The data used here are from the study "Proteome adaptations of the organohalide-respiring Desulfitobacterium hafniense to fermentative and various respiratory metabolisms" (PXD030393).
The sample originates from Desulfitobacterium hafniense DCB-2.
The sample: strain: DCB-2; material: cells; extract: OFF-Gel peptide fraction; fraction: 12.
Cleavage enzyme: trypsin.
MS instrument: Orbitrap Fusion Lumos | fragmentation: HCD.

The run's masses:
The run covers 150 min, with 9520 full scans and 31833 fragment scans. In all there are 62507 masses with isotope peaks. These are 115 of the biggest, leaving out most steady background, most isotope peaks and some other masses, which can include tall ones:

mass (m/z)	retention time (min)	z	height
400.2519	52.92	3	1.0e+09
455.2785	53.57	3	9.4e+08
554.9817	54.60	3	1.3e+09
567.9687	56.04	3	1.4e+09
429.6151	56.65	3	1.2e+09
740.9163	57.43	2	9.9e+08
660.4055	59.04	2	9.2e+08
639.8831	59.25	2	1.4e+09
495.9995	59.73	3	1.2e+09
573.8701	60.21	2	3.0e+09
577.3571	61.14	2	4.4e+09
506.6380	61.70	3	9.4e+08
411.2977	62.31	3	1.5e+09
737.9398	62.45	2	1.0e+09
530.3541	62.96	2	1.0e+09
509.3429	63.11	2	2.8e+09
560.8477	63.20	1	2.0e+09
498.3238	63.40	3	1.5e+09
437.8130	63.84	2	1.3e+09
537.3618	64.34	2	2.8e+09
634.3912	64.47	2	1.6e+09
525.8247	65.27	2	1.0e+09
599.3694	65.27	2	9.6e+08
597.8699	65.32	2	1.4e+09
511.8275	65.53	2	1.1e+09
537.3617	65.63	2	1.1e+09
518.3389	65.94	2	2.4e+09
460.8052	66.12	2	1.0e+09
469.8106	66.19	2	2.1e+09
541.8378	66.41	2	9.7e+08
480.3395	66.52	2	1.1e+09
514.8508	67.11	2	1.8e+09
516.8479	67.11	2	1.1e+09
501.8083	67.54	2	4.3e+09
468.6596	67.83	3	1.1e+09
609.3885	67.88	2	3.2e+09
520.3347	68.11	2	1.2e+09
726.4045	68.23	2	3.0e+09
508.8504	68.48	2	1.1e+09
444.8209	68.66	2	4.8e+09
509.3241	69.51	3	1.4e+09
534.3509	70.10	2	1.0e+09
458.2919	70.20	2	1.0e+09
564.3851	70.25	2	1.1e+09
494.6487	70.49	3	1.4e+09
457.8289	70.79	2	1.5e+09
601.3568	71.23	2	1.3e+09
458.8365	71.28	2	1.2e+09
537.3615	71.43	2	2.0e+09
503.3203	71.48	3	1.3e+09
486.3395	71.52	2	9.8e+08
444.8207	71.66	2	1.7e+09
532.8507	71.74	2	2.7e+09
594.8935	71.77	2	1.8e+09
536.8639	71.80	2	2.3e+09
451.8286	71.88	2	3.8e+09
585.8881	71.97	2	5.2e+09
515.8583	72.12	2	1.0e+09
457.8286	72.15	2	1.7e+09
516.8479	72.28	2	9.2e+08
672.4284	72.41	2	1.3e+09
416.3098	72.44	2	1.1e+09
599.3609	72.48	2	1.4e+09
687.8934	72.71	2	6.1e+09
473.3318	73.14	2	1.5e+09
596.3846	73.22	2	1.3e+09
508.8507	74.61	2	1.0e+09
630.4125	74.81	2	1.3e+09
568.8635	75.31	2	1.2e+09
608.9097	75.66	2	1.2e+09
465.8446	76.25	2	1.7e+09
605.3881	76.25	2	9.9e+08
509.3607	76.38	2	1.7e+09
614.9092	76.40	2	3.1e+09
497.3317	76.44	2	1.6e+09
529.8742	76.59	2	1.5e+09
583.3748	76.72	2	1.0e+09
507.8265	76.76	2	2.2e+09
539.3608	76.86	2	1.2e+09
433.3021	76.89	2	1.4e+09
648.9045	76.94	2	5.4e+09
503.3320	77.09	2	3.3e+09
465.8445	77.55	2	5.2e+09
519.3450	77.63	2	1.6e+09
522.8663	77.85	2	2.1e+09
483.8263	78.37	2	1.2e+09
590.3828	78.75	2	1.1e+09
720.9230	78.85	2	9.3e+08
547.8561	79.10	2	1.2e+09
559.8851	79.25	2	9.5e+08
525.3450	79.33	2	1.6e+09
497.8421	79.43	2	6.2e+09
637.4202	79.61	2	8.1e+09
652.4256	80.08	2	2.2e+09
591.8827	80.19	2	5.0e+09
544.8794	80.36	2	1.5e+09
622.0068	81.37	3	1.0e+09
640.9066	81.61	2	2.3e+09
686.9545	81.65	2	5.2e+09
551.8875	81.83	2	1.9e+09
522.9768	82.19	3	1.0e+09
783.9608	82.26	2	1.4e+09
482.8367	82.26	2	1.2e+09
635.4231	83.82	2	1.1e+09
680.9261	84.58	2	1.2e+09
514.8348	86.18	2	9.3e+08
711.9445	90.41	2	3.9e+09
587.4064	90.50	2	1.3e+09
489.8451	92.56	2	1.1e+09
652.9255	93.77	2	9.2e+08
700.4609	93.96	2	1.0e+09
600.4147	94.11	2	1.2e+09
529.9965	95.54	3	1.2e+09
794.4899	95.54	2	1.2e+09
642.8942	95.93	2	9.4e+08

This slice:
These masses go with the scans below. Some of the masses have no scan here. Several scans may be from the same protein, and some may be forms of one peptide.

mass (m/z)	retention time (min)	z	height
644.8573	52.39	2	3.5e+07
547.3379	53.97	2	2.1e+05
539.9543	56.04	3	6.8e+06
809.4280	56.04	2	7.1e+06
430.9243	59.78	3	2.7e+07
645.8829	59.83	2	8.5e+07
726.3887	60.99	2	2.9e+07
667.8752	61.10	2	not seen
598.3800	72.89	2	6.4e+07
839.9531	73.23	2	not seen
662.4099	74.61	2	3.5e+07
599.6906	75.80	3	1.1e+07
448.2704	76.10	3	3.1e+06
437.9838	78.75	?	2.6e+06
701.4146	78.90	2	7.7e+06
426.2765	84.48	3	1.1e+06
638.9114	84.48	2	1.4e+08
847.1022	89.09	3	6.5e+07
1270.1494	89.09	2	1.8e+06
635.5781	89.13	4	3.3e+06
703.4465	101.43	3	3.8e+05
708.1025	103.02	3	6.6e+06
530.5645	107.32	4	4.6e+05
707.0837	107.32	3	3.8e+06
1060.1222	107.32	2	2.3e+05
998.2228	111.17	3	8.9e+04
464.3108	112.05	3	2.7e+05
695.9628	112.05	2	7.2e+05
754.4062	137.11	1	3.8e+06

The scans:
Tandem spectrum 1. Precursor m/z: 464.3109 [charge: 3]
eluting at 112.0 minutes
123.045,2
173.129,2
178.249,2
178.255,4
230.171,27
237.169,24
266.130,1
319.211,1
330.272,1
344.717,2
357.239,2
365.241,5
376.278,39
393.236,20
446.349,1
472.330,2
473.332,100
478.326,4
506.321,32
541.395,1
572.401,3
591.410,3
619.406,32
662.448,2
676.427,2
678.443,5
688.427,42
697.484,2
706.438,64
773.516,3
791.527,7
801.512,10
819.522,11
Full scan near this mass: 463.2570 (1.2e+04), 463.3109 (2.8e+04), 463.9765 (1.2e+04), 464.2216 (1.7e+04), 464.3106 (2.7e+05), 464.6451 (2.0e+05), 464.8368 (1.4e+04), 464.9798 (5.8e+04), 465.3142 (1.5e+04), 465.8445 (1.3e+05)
Peptide matches:
#1 (tmt)-YLLSLVPK(tmt), probability 0.99
From: Putative cell wall binding repeat 2-containing protein (Dhaf_2312, B8FTA9)
Explained peaks: 230.17 cleaved tag | 237.17 y2++ | 365.24 a1 | 376.28 y1 | 393.24 b1 | 473.33 y2 | 478.33 a2 | 506.32 b2 | 572.40 y3 | 591.41 a3 | 619.41 b3 | 678.44 a4 | 688.43 b4-H2O | 706.44 b4 | 791.53 a5 | 801.51 b5-H2O | 819.52 b5

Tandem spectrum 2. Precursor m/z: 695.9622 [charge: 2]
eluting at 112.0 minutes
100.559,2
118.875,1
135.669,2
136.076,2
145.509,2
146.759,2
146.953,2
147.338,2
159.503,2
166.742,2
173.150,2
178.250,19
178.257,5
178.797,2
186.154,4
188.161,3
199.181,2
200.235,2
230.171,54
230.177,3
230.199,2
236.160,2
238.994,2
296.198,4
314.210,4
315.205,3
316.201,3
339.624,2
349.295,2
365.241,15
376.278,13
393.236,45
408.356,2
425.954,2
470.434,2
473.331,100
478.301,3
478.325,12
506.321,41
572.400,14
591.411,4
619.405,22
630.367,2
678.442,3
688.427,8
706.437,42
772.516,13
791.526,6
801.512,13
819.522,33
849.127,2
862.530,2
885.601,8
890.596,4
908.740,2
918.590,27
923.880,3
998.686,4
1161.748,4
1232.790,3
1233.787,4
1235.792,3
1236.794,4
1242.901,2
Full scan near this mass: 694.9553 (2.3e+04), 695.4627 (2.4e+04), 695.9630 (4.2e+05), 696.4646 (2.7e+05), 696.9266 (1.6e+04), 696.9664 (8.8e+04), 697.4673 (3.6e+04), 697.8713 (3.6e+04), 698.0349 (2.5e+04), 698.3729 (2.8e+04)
The same neutral mass as scan 1, at another charge and at about the same time. Recurring here: that scan's b1, b2, b3, b4, b5, y1, y2 and y3.
Peptide matches:
#1 (tmt)-YLLSLVPK(tmt), probability 0.99
From: Putative cell wall binding repeat 2-containing protein (Dhaf_2312, B8FTA9)
Explained peaks: 136.08 immonium Y | 230.17 cleaved tag | 296.20 LLS-H2O internal | 314.21 LLS internal | 365.24 a1 | 376.28 y1 | 393.24 b1 | 473.33 y2 | 478.33 a2 | 506.32 b2 | 572.40 y3 | 591.41 a3 | 619.41 b3 | 678.44 a4 | 688.43 b4-H2O | 706.44 b4 | 772.52 y5 | 791.53 a5 | 801.51 b5-H2O | 819.52 b5 | 885.60 y6 | 890.60 a6 | 918.59 b6 | 998.69 y7

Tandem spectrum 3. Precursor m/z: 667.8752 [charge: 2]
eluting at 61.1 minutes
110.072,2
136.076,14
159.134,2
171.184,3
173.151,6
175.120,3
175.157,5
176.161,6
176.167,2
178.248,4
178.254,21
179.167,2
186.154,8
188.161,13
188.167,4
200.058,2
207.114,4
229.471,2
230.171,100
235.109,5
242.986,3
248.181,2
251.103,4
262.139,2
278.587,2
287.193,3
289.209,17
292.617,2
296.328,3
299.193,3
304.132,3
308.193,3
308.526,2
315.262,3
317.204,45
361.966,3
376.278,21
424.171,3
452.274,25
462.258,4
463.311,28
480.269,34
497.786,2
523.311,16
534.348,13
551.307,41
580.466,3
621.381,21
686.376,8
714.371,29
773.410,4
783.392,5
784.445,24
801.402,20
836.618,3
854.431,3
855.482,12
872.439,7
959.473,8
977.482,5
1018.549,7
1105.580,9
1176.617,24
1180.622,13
Peptide matches:
#1 (tmt)-SYAYSASK(tmt), probability 0.99
From: GTP-binding protein (Dhaf_4096, B8FTL3)
Explained peaks: 136.08 immonium Y | 207.11 YA-CO internal | 230.17 cleaved tag | 235.11 YA internal | 251.10 YS internal | 289.21 a1 | 317.20 b1 | 376.28 y1 | 452.27 a2 | 462.26 b2-H2O | 463.31 y2 | 480.27 b2 | 523.31 a3 | 534.35 y3 | 551.31 b3 | 621.38 y4 | 686.38 a4 | 714.37 b4 | 773.41 a5 | 783.39 b5-H2O | 784.45 y5 | 801.40 b5 | 854.43 b6-H2O | 855.48 y6 | 872.44 b6 | 959.47 b7 | 1018.55 y7

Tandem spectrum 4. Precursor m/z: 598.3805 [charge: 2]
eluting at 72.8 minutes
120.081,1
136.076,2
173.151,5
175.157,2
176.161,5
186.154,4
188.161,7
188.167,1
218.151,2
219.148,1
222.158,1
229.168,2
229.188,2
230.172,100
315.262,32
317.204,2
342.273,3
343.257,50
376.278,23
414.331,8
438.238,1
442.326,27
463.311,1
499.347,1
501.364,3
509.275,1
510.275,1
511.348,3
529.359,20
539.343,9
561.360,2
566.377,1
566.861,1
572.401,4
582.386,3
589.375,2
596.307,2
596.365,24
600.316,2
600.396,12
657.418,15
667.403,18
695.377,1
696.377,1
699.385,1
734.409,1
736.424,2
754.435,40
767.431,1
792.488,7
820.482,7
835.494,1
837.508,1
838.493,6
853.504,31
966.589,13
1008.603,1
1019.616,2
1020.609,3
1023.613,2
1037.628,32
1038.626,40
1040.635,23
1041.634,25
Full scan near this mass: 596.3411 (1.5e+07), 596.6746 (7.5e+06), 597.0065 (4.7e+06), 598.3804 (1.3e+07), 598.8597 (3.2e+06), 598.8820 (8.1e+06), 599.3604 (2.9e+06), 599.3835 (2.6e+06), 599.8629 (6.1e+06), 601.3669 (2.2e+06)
Peptide matches:
#1 (tmt)-LVSAGYK(tmt), probability 0.99
From: DNA mismatch repair protein MutS (mutS, Q24X61)
Explained peaks: 136.08 immonium Y | 230.17 cleaved tag | 315.26 a1 | 343.26 b1 | 376.28 y1 | 414.33 a2 | 442.33 b2 | 501.36 a3 | 511.35 b3-H2O | 529.36 b3 | 539.34 y2 | 572.40 a4 | 582.39 b4-H2O | 589.38 parent-H2O++ | 596.37 y3 | 600.40 b4 | 657.42 b5 | 667.40 y4 | 736.42 y5-H2O | 754.44 y5 | 792.49 a6 | 820.48 b6 | 835.49 y6-H2O | 853.50 y6

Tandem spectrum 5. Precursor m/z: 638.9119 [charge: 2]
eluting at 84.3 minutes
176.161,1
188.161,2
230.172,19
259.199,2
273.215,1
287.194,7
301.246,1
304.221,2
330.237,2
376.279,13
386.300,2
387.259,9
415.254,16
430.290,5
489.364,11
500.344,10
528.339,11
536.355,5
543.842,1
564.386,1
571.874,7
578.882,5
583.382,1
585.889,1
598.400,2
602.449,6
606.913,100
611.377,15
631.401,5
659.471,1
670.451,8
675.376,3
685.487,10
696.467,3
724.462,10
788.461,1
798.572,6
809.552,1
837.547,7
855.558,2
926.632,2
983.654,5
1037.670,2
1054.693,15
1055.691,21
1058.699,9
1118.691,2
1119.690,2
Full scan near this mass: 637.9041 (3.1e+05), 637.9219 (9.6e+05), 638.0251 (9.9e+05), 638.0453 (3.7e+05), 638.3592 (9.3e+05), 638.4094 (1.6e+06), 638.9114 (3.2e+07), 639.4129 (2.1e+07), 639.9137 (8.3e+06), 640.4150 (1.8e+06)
Peptide matches:
#1 (tmt)-GQLM(ox)ILK(tmt), probability 0.99
From: Probable transcriptional regulatory protein Dhaf_3629 (Dhaf_3629, B8FQV9)
Explained peaks: 230.17 cleaved tag | 259.20 a1 | 287.19 b1 | 376.28 y1 | 387.26 a2 | 415.25 b2 | 489.36 y2 | 500.34 a3 | 528.34 b3 | 602.45 y3 | 606.91 parent-CH4SO++ | 611.38 b4-CH4SO | 675.38 b4 | 685.49 y4-CH4SO | 724.46 b5-CH4SO | 788.46 b5 | 798.57 y5-CH4SO | 837.55 b6-CH4SO | 926.63 y6-CH4SO

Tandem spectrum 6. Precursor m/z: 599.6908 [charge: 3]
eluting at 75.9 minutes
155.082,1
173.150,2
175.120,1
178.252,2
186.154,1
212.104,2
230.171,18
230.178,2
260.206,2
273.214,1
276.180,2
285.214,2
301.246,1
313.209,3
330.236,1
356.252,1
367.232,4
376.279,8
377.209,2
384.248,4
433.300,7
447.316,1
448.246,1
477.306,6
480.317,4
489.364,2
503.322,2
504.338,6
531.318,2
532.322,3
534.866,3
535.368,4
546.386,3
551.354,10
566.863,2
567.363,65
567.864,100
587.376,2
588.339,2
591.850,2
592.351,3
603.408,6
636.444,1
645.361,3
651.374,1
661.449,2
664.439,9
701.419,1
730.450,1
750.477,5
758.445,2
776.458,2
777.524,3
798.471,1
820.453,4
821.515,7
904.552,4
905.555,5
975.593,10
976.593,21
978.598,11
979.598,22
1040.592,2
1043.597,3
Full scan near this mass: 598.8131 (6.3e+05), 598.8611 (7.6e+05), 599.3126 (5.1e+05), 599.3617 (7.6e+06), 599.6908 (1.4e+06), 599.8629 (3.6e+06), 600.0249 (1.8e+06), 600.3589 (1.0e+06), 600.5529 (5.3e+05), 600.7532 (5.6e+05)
Peptide matches:
#1 (tmt)-HLALITGPNM(ox)AGK(tmt), probability 0.90
From: DNA mismatch repair protein MutS (mutS, Q24X61)
Explained peaks: 230.17 cleaved tag | 276.18 b3++ | 367.23 b1 | 376.28 y1 | 433.30 y2 | 480.32 b2 | 504.34 y3 | 551.35 b3 | 587.38 y4-CH4SO | 636.44 a4 | 651.37 y4 | 664.44 b4 | 701.42 y5-CH4SO | 777.52 b5 | 798.47 y6-CH4SO

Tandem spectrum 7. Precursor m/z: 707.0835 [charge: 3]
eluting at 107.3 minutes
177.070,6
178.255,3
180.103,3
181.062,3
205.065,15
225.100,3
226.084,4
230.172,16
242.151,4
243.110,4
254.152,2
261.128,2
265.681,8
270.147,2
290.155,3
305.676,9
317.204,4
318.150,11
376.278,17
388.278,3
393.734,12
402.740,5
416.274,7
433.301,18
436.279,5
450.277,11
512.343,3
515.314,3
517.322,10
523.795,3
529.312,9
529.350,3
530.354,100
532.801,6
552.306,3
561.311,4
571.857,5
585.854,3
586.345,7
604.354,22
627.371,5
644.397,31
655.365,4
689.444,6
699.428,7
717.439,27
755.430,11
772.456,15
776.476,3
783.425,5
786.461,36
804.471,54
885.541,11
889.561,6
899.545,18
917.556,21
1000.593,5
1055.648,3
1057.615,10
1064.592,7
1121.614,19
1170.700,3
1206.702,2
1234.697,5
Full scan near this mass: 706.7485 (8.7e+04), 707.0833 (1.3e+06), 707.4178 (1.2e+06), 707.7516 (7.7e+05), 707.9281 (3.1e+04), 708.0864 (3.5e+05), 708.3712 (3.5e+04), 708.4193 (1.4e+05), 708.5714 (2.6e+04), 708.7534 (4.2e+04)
Peptide matches:
#1 (tmt)-SVTSLSIM(ox)GLLQNPGK(tmt), probability 0.99
From: Oligopeptide/dipeptide ABC transporter, ATPase subunit (Dhaf_0456, B8G200)
Explained peaks: 177.07 M(ox)G-CO internal | 205.07 M(ox)G internal | 230.17 cleaved tag | 242.15 LQ internal | 243.11 QN internal | 261.13 IM(ox) internal | 265.68 y3++ | 317.20 b1 | 318.15 IM(ox)G internal | 376.28 y1 | 388.28 a2 | 416.27 b2 | 433.30 y2 | 512.34 y3-H2O | 517.32 b3 | 530.35 y3 | 586.35 b4-H2O | 604.35 b4 | 627.37 y4-NH3 | 644.40 y4 | 689.44 a5 | 699.43 b5-H2O | 717.44 b5 | 755.43 y5-NH3 | 772.46 y5 | 776.48 a6 | 786.46 b6-H2O | 804.47 b6 | 885.54 y6 | 889.56 a7 | 899.55 b7-H2O | 917.56 b7 | 1000.59 b8-CH4SO | 1055.65 y8 | 1057.62 b9-CH4SO | 1064.59 b8 | 1121.61 b9 | 1170.70 b10-CH4SO | 1206.70 a10 | 1234.70 b10

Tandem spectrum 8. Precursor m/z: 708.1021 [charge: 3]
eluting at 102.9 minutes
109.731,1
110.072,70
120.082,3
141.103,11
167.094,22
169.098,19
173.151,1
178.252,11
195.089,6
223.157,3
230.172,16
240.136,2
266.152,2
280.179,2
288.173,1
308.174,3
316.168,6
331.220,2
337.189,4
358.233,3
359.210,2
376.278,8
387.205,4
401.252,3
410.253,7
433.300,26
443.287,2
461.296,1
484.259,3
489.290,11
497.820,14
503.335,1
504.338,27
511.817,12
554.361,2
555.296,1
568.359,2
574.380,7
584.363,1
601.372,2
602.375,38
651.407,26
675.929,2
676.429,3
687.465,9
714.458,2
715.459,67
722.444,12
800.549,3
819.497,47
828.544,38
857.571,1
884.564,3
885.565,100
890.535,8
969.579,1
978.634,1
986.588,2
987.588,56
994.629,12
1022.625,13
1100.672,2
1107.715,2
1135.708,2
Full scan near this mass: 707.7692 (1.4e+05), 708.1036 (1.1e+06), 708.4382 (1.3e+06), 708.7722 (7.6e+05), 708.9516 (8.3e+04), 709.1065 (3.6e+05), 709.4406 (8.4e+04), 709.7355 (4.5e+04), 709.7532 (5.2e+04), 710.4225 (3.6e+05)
Peptide matches:
#1 (tmt)-TGTLLIGHIPAPAFAGK(tmt), probability 0.99
From: Alanine racemase (Dhaf_4842, B8FZ85)
Explained peaks: 110.07 immonium H | 120.08 immonium F | 141.10 PA-CO internal | 167.09 GH-CO internal | 169.10 PA internal | 195.09 GH internal | 230.17 cleaved tag | 240.14 APA internal | 266.15 PAP internal | 308.17 IGH internal | 316.17 PAF internal | 331.22 b1 | 337.19 PAPA internal | 376.28 y1 | 387.21 APAF internal | 410.25 y6++ | 433.30 y2 | 461.30 a3 | 484.26 PAPAF internal | 489.29 b3 | 504.34 y3 | 511.82 b8++ | 555.30 PAPAFA internal | 568.36 b9++ | 574.38 a4 | 584.36 b4-H2O | 602.38 b4 | 651.41 y4 | 687.47 a5 | 715.46 b5 | 722.44 y5 | 800.55 a6 | 819.50 y6 | 828.54 b6 | 857.57 a7 | 885.57 b7 | 890.54 y7 | 987.59 y8 | 994.63 a8 | 1022.63 b8 | 1100.67 y9 | 1107.72 a9 | 1135.71 b9

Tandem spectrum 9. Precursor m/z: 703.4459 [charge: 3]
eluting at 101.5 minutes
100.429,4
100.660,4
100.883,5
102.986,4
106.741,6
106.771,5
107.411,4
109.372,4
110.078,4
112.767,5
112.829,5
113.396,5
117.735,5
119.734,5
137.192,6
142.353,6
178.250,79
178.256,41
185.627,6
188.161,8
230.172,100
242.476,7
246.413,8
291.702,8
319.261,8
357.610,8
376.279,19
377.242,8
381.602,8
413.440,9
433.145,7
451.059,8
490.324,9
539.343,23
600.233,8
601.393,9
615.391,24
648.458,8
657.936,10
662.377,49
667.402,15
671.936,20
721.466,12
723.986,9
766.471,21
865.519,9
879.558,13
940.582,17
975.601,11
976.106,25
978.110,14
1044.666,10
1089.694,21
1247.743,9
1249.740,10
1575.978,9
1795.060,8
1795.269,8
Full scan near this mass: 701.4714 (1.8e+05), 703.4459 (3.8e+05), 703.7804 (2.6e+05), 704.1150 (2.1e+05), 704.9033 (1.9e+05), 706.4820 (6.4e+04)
Peptide matches:
#1 (tmt)-FGLDK(tmt)PLIVQYK(tmt), probability 0.99
From: Binding-protein-dependent transport systems inner membrane component (Dhaf_3020, B8FZY2)
Explained peaks: 230.17 cleaved tag | 376.28 y1 | 377.24 b1 | 539.34 y2 | 615.39 b7++ | 662.38 b4 | 667.40 y3 | 671.94 b8++ | 721.47 b9++ | 723.99 y8++ | 766.47 y4 | 879.56 y5 | 1089.69 y7

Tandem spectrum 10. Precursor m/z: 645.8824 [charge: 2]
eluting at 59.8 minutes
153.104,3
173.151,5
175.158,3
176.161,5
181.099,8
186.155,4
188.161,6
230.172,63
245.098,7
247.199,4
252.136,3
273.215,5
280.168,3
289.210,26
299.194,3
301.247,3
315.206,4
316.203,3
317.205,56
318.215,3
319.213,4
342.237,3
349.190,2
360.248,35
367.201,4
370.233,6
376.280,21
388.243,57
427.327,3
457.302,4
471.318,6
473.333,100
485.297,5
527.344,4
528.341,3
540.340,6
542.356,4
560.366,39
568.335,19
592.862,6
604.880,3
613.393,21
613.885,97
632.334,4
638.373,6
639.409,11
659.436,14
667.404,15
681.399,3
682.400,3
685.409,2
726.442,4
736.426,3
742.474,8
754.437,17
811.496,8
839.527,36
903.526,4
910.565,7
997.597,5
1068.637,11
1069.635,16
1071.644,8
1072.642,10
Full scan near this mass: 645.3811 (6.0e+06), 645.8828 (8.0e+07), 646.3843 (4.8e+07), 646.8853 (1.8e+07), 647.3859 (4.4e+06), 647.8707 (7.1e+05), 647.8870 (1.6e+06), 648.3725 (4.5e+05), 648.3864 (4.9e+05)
Peptide matches:
#1 (tmt)-SAPM(ox)VSPK(tmt), probability 0.99
From: 4-phytase (Dhaf_0453, B8G1Z7)
Explained peaks: 230.17 cleaved tag | 245.10 PM(ox) internal | 289.21 a1 | 317.21 b1 | 360.25 a2 | 370.23 b2-H2O | 376.28 y1 | 388.24 b2 | 457.30 a3 | 473.33 y2 | 485.30 b3 | 542.36 y3-H2O | 560.37 y3 | 568.34 b4-CH4SO | 613.89 parent-CH4SO++ | 632.33 b4 | 659.44 y4 | 667.40 b5-CH4SO | 742.47 y5-CH4SO | 754.44 b6-CH4SO | 839.53 y6-CH4SO | 903.53 y6 | 910.57 y7-CH4SO

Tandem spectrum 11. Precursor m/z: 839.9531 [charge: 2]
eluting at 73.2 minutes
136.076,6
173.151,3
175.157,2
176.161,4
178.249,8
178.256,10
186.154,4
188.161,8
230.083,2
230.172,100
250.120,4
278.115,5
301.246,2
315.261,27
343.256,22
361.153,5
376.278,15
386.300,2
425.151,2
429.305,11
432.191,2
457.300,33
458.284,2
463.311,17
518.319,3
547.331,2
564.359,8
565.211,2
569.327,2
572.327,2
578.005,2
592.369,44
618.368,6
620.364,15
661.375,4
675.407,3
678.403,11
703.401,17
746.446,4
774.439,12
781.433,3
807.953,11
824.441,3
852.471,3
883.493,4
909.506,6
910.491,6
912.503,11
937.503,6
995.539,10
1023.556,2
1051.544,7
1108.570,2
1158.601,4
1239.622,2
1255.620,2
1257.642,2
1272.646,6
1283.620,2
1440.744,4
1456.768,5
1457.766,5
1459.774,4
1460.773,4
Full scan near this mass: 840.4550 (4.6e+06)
Peptide matches:
#1 (tmt)-INYM(ox)AYNTSK(tmt), probability 0.99
From: 4-phytase (Dhaf_0453, B8G1Z7)
Explained peaks: 136.08 immonium Y | 230.17 cleaved tag | 250.12 NY-CO internal | 278.12 NY internal | 315.26 a1 | 343.26 b1 | 376.28 y1 | 425.15 NYM(ox) internal | 429.31 a2 | 457.30 b2 | 463.31 y2 | 547.33 y3-NH3 | 564.36 y3 | 592.37 a3 | 620.36 b3 | 661.38 y4-NH3 | 678.40 y4 | 703.40 b4-CH4SO | 774.44 b5-CH4SO | 807.95 parent-CH4SO++ | 824.44 y5-NH3 | 912.50 y6 | 937.50 b6-CH4SO | 995.54 y7-CH4SO | 1051.54 b7-CH4SO | 1158.60 y8-CH4SO | 1239.62 b9-CH4SO | 1272.65 y9-CH4SO

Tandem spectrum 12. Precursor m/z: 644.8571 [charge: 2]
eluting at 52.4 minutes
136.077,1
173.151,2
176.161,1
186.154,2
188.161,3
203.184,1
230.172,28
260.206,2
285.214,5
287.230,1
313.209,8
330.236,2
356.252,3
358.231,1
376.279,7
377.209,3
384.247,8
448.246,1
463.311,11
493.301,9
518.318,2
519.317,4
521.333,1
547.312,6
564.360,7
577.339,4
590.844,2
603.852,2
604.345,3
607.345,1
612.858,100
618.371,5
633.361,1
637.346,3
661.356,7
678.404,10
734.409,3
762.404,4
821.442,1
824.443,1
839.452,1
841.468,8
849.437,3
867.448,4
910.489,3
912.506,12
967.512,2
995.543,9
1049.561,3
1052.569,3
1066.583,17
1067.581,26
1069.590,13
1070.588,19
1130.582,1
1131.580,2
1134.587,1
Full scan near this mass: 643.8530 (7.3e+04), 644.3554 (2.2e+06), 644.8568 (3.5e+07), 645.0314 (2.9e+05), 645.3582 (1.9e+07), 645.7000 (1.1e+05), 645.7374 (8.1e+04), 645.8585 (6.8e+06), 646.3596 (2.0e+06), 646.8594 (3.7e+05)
Against scan 11, this peptide measures about 390.19 Da lighter. The peaks in common include that scan's y1, y2, y3, y4 and y6.
Peptide matches:
#1 (tmt)-M(ox)AYNTSK(tmt), probability 0.99
From: 4-phytase (Dhaf_0453, B8G1Z7)
Explained peaks: 136.08 immonium Y | 230.17 cleaved tag | 376.28 y1 | 377.21 b1 | 384.25 b2-CH4SO | 448.25 b2 | 463.31 y2 | 547.31 b3-CH4SO | 564.36 y3 | 612.86 parent-CH4SO++ | 661.36 b4-CH4SO | 678.40 y4 | 762.40 b5-CH4SO | 824.44 y5-NH3 | 841.47 y5 | 849.44 b6-CH4SO | 912.51 y6

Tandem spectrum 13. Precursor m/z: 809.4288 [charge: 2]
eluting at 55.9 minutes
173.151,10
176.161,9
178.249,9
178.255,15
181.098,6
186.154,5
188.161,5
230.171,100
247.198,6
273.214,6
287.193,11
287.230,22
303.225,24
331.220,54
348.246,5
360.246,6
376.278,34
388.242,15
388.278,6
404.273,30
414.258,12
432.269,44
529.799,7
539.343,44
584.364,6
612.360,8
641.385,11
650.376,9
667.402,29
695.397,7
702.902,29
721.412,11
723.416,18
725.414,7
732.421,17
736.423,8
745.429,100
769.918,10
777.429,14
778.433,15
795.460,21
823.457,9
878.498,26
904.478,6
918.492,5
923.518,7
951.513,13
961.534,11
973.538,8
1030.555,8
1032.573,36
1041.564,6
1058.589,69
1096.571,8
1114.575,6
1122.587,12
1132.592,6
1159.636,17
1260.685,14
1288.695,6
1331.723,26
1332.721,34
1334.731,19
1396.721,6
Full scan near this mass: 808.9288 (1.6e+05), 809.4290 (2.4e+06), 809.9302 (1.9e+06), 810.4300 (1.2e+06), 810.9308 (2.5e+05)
Peptide matches:
#1 (tmt)-TTPM(ox)M(ox)QQYK(tmt), probability 0.99
From: DNA mismatch repair protein MutS (mutS, Q24X61)
Explained peaks: 230.17 cleaved tag | 303.23 a1 | 331.22 b1 | 376.28 y1 | 404.27 a2 | 414.26 b2-H2O | 432.27 b2 | 539.34 y2 | 612.36 b4-CH4SO | 650.38 y3-NH3 | 667.40 y3 | 777.43 parent-CH4SO++ | 778.43 y4-NH3 | 795.46 y4 | 878.50 y5-CH4SO | 1122.59 y7-CH4SO

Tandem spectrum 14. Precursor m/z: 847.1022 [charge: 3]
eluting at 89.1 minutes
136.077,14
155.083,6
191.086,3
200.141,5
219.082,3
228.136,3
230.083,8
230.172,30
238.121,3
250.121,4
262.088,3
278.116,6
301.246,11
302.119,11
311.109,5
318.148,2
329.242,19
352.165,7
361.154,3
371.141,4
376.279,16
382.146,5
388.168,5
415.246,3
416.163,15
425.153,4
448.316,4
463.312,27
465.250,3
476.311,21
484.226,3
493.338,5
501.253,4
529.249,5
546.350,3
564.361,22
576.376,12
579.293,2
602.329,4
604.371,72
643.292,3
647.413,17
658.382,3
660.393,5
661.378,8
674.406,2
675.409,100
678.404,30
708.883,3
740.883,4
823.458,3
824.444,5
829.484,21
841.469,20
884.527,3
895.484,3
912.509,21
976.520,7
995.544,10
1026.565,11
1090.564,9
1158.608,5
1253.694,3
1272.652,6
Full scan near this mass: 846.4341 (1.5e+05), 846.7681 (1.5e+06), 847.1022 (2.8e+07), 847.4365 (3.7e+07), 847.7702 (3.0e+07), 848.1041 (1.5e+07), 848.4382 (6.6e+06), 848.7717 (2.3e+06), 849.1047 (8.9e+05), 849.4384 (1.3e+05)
Compared with scan 11, this peptide measures about 860.39 Da heavier. The peaks in common include that scan's y1, y2, y3, y4 and y6.
Peptide matches:
#1 (tmt)-VFQAPGM(ox)NINYM(ox)AYNTSK(tmt), probability 0.99
From: 4-phytase (Dhaf_0453, B8G1Z7)
Explained peaks: 136.08 immonium Y | 155.08 PG internal | 191.09 M(ox)A-CO internal | 200.14 NI-CO internal | 219.08 M(ox)A internal | 228.14 NI internal | 230.17 cleaved tag | 250.12 NY-CO internal | 262.09 M(ox)N internal | 278.12 NY internal | 301.25 a1 | 302.12 PGM(ox) internal | 311.11 YM(ox) internal | 329.24 b1 | 376.28 y1 | 382.15 YM(ox)A internal | 416.16 PGM(ox)N internal | 425.15 NYM(ox) internal | 448.32 a2 | 463.31 y2 | 476.31 b2 | 529.25 PGM(ox)NI internal | 546.35 y3-H2O | 564.36 y3 | 576.38 a3 | 604.37 b3 | 643.29 PGM(ox)NIN internal | 647.41 a4 | 658.38 b4-NH3 | 660.39 y4-H2O | 661.38 y4-NH3 | 675.41 b4 | 678.40 y4 | 823.46 y5-H2O | 824.44 y5-NH3 | 829.48 b6 | 841.47 y5 | 895.48 y6-NH3 | 912.51 y6 | 976.52 b7 | 995.54 y7-CH4SO | 1026.57 b8-CH4SO | 1090.56 b8 | 1158.61 y8-CH4SO | 1253.69 b10-CH4SO | 1272.65 y9-CH4SO

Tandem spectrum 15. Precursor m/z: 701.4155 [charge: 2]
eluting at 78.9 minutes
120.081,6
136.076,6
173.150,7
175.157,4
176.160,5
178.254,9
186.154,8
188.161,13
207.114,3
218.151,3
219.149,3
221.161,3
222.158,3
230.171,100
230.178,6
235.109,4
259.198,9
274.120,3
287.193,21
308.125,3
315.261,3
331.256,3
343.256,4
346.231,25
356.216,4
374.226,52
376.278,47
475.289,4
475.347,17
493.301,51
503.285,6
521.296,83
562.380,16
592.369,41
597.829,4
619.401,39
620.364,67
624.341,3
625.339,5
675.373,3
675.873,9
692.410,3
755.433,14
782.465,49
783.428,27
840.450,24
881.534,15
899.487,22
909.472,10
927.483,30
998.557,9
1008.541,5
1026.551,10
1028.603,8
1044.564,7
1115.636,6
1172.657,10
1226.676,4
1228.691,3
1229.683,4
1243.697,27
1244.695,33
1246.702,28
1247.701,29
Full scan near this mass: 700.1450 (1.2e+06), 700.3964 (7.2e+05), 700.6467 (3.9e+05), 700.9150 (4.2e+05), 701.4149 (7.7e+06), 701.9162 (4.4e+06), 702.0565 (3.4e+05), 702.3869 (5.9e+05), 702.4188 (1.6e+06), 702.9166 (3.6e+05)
Peptide matches:
#1 (tmt)-GSFVYGSVK(tmt), probability 0.99
From: 4-phytase (Dhaf_0453, B8G1Z7)
Explained peaks: 120.08 immonium F | 136.08 immonium Y | 207.11 SF-CO internal | 230.17 cleaved tag | 235.11 SF internal | 259.20 a1 | 287.19 b1 | 308.13 YGS internal | 346.23 a2 | 356.22 b2-H2O | 374.23 b2 | 376.28 y1 | 475.35 y2 | 493.30 a3 | 503.29 b3-H2O | 521.30 b3 | 562.38 y3 | 592.37 a4 | 619.40 y4 | 620.36 b4 | 692.41 parent-H2O++ | 755.43 a5 | 782.47 y5 | 783.43 b5 | 840.45 b6 | 881.53 y6 | 899.49 a7 | 909.47 b7-H2O | 927.48 b7 | 998.56 a8 | 1008.54 b8-H2O | 1026.55 b8 | 1028.60 y7 | 1115.64 y8

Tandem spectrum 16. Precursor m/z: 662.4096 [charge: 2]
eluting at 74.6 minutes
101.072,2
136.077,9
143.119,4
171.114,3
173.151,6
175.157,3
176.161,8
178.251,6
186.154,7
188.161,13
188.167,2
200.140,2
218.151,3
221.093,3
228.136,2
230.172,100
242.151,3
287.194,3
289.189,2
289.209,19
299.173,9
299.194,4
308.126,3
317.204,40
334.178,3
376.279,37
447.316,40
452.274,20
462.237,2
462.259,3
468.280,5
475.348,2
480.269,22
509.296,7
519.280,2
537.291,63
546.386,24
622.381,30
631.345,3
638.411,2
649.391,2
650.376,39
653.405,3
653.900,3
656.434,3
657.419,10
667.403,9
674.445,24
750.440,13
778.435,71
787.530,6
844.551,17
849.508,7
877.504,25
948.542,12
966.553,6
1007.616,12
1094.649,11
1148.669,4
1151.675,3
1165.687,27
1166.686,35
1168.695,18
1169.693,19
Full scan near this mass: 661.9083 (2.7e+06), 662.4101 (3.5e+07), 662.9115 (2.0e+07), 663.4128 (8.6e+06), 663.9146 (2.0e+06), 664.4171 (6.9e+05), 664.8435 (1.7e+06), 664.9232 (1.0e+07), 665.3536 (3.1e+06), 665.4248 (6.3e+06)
Peptide matches:
#1 (tmt)-SYGIQVAK(tmt), probability 0.99
From: DNA mismatch repair protein MutS (mutS, Q24X61)
Explained peaks: 101.07 immonium Q | 136.08 immonium Y | 143.12 GI-CO internal | 171.11 GI internal | 200.14 QV-CO internal | 221.09 YG internal | 228.14 QV internal | 230.17 cleaved tag | 242.15 IQ internal | 289.21 a1 | 299.17 GIQ internal | 317.20 b1 | 334.18 YGI internal | 376.28 y1 | 447.32 y2 | 452.27 a2 | 462.24 YGIQ internal | 462.26 b2-H2O | 480.27 b2 | 509.30 a3 | 519.28 b3-H2O | 537.29 b3 | 546.39 y3 | 622.38 a4 | 650.38 b4 | 653.41 parent-H2O++ | 653.90 parent-NH3++ | 656.43 y4-H2O | 657.42 y4-NH3 | 674.45 y4 | 750.44 a5 | 778.44 b5 | 787.53 y5 | 844.55 y6 | 849.51 a6 | 877.50 b6 | 948.54 b7 | 1007.62 y7

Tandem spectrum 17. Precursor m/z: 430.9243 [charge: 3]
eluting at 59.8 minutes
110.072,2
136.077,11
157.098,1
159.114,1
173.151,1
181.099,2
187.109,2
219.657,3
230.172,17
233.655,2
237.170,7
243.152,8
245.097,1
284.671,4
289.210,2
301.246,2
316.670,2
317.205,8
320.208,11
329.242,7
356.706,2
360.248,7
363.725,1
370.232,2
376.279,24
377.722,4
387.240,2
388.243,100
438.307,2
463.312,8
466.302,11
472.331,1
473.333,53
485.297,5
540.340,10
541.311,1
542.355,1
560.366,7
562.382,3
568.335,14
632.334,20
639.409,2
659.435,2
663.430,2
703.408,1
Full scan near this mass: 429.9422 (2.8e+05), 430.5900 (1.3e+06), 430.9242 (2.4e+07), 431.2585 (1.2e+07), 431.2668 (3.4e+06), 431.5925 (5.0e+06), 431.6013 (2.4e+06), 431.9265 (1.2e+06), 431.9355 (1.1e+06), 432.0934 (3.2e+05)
The same neutral mass as scan 10, at another charge and at about the same time. The peaks in common include that scan's b1, b2, b3, b4, y1, y2, y3 and y4.
Peptide matches:
#1 (tmt)-SAPM(ox)VSPK(tmt), probability 0.99
From: 4-phytase (Dhaf_0453, B8G1Z7)
Explained peaks: 159.11 VS-CO internal | 187.11 VS internal | 230.17 cleaved tag | 237.17 y2++ | 245.10 PM(ox) internal | 289.21 a1 | 317.21 b1 | 360.25 a2 | 370.23 b2-H2O | 376.28 y1 | 388.24 b2 | 473.33 y2 | 485.30 b3 | 542.36 y3-H2O | 560.37 y3 | 568.34 b4-CH4SO | 632.33 b4 | 659.44 y4

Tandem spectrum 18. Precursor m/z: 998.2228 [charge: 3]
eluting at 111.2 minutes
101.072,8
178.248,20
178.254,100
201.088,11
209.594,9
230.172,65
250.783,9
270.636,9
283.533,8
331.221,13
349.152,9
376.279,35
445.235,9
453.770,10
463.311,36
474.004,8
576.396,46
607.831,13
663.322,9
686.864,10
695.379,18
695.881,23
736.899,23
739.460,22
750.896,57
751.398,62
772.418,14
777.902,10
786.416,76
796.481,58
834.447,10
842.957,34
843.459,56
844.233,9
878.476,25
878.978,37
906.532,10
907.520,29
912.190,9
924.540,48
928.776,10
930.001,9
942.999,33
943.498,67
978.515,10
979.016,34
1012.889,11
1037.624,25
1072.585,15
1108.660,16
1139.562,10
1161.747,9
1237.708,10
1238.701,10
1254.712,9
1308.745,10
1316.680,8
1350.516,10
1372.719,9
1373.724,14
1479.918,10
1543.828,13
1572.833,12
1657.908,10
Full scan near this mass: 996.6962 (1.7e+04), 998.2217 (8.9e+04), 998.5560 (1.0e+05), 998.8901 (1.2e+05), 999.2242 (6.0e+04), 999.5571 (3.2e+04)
Peptide matches:
#1 (tmt)-TNPRPYNAATGQALAEAIQGYLSK(tmt), probability 0.99
From: 4-phytase (Dhaf_0453, B8G1Z7)
Explained peaks: 101.07 immonium Q | 201.09 AE internal | 230.17 cleaved tag | 331.22 b1 | 349.15 YNA internal | 376.28 y1 | 453.77 y6-H2O++ | 463.31 y2 | 576.40 y3 | 607.83 b9++ | 686.86 b11++ | 739.46 y4 | 750.90 b12++ | 751.40 b12++ 13C | 777.90 b13-NH3++ | 786.42 b13++ | 796.48 y5 | 834.45 b14-NH3++ | 842.96 b14++ | 843.46 b14++ 13C | 878.48 b15++ | 878.98 b15++ 13C | 906.53 y6-H2O | 907.52 y6-NH3 | 924.54 y6 | 943.00 b16++ | 943.50 b16++ 13C | 978.52 b17++ | 1037.62 y7 | 1072.59 b7 | 1108.66 y8 | 1237.71 y9 | 1238.70 y9 13C | 1308.75 y10 | 1372.72 b11 | 1373.72 b11 13C

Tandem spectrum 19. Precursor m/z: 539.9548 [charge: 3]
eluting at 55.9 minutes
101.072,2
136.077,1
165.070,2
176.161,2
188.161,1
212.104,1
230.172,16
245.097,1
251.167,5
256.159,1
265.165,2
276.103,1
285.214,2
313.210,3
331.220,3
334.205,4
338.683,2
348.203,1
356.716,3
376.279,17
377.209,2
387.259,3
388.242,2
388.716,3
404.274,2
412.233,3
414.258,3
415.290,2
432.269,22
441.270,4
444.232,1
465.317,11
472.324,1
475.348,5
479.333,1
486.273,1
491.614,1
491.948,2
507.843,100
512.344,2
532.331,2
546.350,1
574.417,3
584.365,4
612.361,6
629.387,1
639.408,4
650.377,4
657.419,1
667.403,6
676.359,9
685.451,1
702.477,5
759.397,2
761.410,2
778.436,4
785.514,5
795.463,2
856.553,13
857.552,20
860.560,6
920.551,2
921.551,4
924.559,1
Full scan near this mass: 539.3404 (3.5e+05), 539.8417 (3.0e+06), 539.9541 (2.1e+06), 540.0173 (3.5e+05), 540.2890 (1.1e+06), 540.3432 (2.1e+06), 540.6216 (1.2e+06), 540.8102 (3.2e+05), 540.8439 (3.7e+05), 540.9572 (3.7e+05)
Same neutral mass as scan 13, at another charge and at about the same time. Shared peaks include that scan's b1, b2, y1, y3 and y4.
Peptide matches:
#1 (tmt)-TTPM(ox)M(ox)QQYK(tmt), probability 0.99
From: DNA mismatch repair protein MutS (mutS, Q24X61)
Explained peaks: 101.07 immonium Q | 136.08 immonium Y | 230.17 cleaved tag | 331.22 b1 | 334.21 y3++ | 376.28 y1 | 404.27 a2 | 414.26 b2-H2O | 432.27 b2 | 612.36 b4-CH4SO | 650.38 y3-NH3 | 667.40 y3 | 676.36 b4 | 759.40 b5-CH4SO | 778.44 y4-NH3 | 795.46 y4

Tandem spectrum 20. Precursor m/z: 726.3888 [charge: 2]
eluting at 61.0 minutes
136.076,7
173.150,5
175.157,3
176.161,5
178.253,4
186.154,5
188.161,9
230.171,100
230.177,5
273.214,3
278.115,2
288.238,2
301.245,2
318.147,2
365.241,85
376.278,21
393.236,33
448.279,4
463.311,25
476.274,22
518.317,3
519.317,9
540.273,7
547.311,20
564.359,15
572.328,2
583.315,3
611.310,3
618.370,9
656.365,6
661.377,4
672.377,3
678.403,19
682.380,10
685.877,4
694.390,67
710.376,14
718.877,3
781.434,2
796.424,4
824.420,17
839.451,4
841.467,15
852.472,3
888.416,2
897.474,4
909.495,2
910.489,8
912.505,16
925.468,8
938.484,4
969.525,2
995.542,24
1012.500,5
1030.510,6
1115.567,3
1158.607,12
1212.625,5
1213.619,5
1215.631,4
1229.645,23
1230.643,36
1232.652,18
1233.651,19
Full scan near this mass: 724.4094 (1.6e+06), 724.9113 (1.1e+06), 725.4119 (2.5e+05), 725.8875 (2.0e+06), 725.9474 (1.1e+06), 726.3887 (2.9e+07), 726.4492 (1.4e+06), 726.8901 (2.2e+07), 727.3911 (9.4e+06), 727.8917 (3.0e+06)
Relative to scan 12, this peptide measures about 163.06 Da heavier. The peaks in common include that scan's y1, y2, y3, y4, y5 and y6. Moved by the same mass: that scan's b1 to 540.27 (b2 here), b2 to 611.31 (b3 here).
Peptide matches:
#1 (tmt)-YM(ox)AYNTSK(tmt), probability 0.99
From: 4-phytase (Dhaf_0453, B8G1Z7)
Explained peaks: 136.08 immonium Y | 230.17 cleaved tag | 365.24 a1 | 376.28 y1 | 393.24 b1 | 463.31 y2 | 476.27 b2-CH4SO | 540.27 b2 | 547.31 b3-CH4SO | 564.36 y3 | 583.32 a3 | 611.31 b3 | 661.38 y4-NH3 | 678.40 y4 | 694.39 parent-CH4SO++ | 710.38 b4-CH4SO | 824.42 b5-CH4SO | 841.47 y5 | 888.42 b5 | 912.51 y6 | 925.47 b6-CH4SO | 995.54 y7-CH4SO | 1012.50 b7-CH4SO

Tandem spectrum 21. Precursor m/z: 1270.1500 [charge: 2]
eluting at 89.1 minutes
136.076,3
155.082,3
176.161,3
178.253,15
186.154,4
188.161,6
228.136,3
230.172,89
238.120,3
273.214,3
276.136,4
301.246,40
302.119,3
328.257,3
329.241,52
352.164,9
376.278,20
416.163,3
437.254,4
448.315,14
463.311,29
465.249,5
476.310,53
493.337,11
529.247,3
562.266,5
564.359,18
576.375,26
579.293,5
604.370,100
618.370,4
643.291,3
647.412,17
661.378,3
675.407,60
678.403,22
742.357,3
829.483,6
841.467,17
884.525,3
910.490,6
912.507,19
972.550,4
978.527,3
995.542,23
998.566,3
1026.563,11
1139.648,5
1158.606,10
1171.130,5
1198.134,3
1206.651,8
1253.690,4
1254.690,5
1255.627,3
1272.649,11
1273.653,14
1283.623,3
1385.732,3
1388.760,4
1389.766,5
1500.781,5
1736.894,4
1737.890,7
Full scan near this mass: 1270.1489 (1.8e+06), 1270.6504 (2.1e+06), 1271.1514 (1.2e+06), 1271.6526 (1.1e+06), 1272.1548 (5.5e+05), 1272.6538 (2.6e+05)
Same neutral mass as scan 14, at another charge and at about the same time. Shared peaks include that scan's b4, b6, y1, y2, y3, y4, y5 and y6.
Peptide matches:
#1 (tmt)-VFQAPGM(ox)NINYM(ox)AYNTSK(tmt), probability 0.99
From: 4-phytase (Dhaf_0453, B8G1Z7)
Explained peaks: 136.08 immonium Y | 155.08 PG internal | 228.14 NI internal | 230.17 cleaved tag | 276.14 FQ internal | 301.25 a1 | 302.12 PGM(ox) internal | 329.24 b1 | 376.28 y1 | 416.16 PGM(ox)N internal | 448.32 a2 | 463.31 y2 | 476.31 b2 | 529.25 PGM(ox)NI internal | 564.36 y3 | 576.38 a3 | 604.37 b3 | 643.29 PGM(ox)NIN internal | 647.41 a4 | 661.38 y4-NH3 | 675.41 b4 | 678.40 y4 | 829.48 b6 | 841.47 y5 | 912.51 y6 | 995.54 y7-CH4SO | 1026.56 b8-CH4SO | 1139.65 b9-CH4SO | 1158.61 y8-CH4SO | 1253.69 b10-CH4SO | 1254.69 b10-CH4SO 13C | 1272.65 y9-CH4SO | 1273.65 y9-CH4SO 13C | 1385.73 y10-CH4SO

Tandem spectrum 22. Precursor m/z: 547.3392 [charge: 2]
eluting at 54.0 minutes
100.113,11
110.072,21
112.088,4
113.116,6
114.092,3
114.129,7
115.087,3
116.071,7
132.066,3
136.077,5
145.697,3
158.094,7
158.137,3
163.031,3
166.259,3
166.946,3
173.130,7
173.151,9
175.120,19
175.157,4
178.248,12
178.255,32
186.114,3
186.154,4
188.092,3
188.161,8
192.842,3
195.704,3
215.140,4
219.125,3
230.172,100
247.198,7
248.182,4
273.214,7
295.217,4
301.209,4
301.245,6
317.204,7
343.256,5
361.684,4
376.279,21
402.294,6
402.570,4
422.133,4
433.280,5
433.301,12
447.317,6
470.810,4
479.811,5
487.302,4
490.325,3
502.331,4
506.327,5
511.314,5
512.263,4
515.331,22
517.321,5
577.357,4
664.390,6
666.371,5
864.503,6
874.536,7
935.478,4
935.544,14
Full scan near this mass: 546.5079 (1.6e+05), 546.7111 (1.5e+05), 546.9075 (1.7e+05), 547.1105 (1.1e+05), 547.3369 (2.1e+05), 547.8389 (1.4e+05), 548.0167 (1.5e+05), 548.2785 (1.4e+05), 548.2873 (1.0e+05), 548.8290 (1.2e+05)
Peptide matches:
#1 (tmt)-SISSGGK(tmt), probability 0.90
From: DNA mismatch repair protein MutS (mutS, Q24X61)
Explained peaks: 230.17 cleaved tag | 317.20 b1 | 376.28 y1 | 402.29 a2 | 433.30 y2 | 490.33 y3 | 517.32 b3 | 577.36 y4 | 664.39 y5

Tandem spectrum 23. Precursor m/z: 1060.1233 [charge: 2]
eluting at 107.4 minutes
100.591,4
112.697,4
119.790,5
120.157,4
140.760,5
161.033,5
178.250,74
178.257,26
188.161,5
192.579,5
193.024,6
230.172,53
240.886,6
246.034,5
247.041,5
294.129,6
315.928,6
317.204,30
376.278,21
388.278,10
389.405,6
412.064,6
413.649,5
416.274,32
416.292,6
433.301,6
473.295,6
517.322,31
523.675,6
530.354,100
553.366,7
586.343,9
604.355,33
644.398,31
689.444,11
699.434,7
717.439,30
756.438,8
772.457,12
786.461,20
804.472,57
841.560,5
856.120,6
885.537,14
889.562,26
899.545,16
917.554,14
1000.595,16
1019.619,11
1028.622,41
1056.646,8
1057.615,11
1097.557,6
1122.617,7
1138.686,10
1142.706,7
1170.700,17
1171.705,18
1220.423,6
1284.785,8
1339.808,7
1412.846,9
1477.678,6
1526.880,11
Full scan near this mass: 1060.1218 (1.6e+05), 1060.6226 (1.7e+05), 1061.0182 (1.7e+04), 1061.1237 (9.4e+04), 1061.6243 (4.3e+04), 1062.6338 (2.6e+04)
Same neutral mass as scan 7, at another charge and at about the same time. The peaks in common include scan 7's b6, b7, y1, y2, y3, y4, y5 and y6.
Peptide matches:
#1 (tmt)-SVTSLSIM(ox)GLLQNPGK(tmt), probability 0.99
From: Oligopeptide/dipeptide ABC transporter, ATPase subunit (Dhaf_0456, B8G200)
Explained peaks: 230.17 cleaved tag | 317.20 b1 | 376.28 y1 | 388.28 a2 | 416.27 b2 | 433.30 y2 | 517.32 b3 | 530.35 y3 | 586.34 b4-H2O | 604.36 b4 | 644.40 y4 | 689.44 a5 | 699.43 b5-H2O | 717.44 b5 | 772.46 y5 | 786.46 b6-H2O | 804.47 b6 | 885.54 y6 | 889.56 a7 | 899.55 b7-H2O | 917.55 b7 | 1000.60 b8-CH4SO | 1057.62 b9-CH4SO | 1138.69 y9-CH4SO | 1170.70 b10-CH4SO | 1171.71 b10-CH4SO 13C

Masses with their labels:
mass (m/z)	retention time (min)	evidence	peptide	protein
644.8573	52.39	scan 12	(tmt)-M(ox)AYNTSK(tmt)	4-phytase (B8G1Z7)
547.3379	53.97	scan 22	(tmt)-SISSGGK(tmt)	mutS
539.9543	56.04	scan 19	(tmt)-TTPM(ox)M(ox)QQYK(tmt)	mutS
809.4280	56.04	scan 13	(tmt)-TTPM(ox)M(ox)QQYK(tmt)	mutS
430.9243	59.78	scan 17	(tmt)-SAPM(ox)VSPK(tmt)	4-phytase (B8G1Z7)
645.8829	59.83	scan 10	(tmt)-SAPM(ox)VSPK(tmt)	4-phytase (B8G1Z7)
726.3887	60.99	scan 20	(tmt)-YM(ox)AYNTSK(tmt)	4-phytase (B8G1Z7)
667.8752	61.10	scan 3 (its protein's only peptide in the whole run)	(tmt)-SYAYSASK(tmt)	GTP-binding protein (B8FTL3) (rests on one peptide)
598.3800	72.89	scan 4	(tmt)-LVSAGYK(tmt)	mutS
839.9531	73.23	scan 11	(tmt)-INYM(ox)AYNTSK(tmt)	4-phytase (B8G1Z7)
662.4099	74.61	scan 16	(tmt)-SYGIQVAK(tmt)	mutS
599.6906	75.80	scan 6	(tmt)-HLALITGPNM(ox)AGK(tmt)	mutS
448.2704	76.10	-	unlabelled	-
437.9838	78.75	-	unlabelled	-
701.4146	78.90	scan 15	(tmt)-GSFVYGSVK(tmt)	4-phytase (B8G1Z7)
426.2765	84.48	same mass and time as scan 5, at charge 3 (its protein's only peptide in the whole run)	(tmt)-GQLM(ox)ILK(tmt)	Dhaf_3629 (rests on one peptide)
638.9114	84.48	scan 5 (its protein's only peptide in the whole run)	(tmt)-GQLM(ox)ILK(tmt)	Dhaf_3629 (rests on one peptide)
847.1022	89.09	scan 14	(tmt)-VFQAPGM(ox)NINYM(ox)AYNTSK(tmt)	4-phytase (B8G1Z7)
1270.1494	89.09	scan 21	(tmt)-VFQAPGM(ox)NINYM(ox)AYNTSK(tmt)	4-phytase (B8G1Z7)
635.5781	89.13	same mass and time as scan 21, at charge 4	(tmt)-VFQAPGM(ox)NINYM(ox)AYNTSK(tmt)	4-phytase (B8G1Z7)
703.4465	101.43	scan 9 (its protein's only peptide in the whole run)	(tmt)-FGLDK(tmt)PLIVQYK(tmt)	Binding-protein-dependent transport systems inner membrane component (B8FZY2) (rests on one peptide)
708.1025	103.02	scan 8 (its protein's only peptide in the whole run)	(tmt)-TGTLLIGHIPAPAFAGK(tmt)	Alanine racemase (B8FZ85) (rests on one peptide)
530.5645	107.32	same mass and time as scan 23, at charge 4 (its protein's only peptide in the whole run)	(tmt)-SVTSLSIM(ox)GLLQNPGK(tmt)	Oligopeptide/dipeptide ABC transporter, ATPase subunit (B8G200) (rests on one peptide)
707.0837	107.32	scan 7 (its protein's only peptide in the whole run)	(tmt)-SVTSLSIM(ox)GLLQNPGK(tmt)	Oligopeptide/dipeptide ABC transporter, ATPase subunit (B8G200) (rests on one peptide)
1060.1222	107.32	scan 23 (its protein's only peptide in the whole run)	(tmt)-SVTSLSIM(ox)GLLQNPGK(tmt)	Oligopeptide/dipeptide ABC transporter, ATPase subunit (B8G200) (rests on one peptide)
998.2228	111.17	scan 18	(tmt)-TNPRPYNAATGQALAEAIQGYLSK(tmt)	4-phytase (B8G1Z7)
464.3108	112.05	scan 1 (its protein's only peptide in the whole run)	(tmt)-YLLSLVPK(tmt)	Putative cell wall binding repeat 2-containing protein (B8FTA9) (rests on one peptide)
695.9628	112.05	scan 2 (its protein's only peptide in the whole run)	(tmt)-YLLSLVPK(tmt)	Putative cell wall binding repeat 2-containing protein (B8FTA9) (rests on one peptide)
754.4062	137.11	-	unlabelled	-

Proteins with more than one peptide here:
- Scans 4, 6, 13, 16, 19 and 22: 5 peptides of DNA mismatch repair protein MutS (mutS, Q24X61). These scans cover residues 14-22, 87-93, 436-442, 607-619 and 770-777 of its 862 residues.
- Scans 10, 11, 12, 14, 15, 17, 18, 20 and 21: 7 peptides of 4-phytase (Dhaf_0453, B8G1Z7). These scans cover residues 146-154, 184-191, 280-297 and 373-396 of its 526 residues.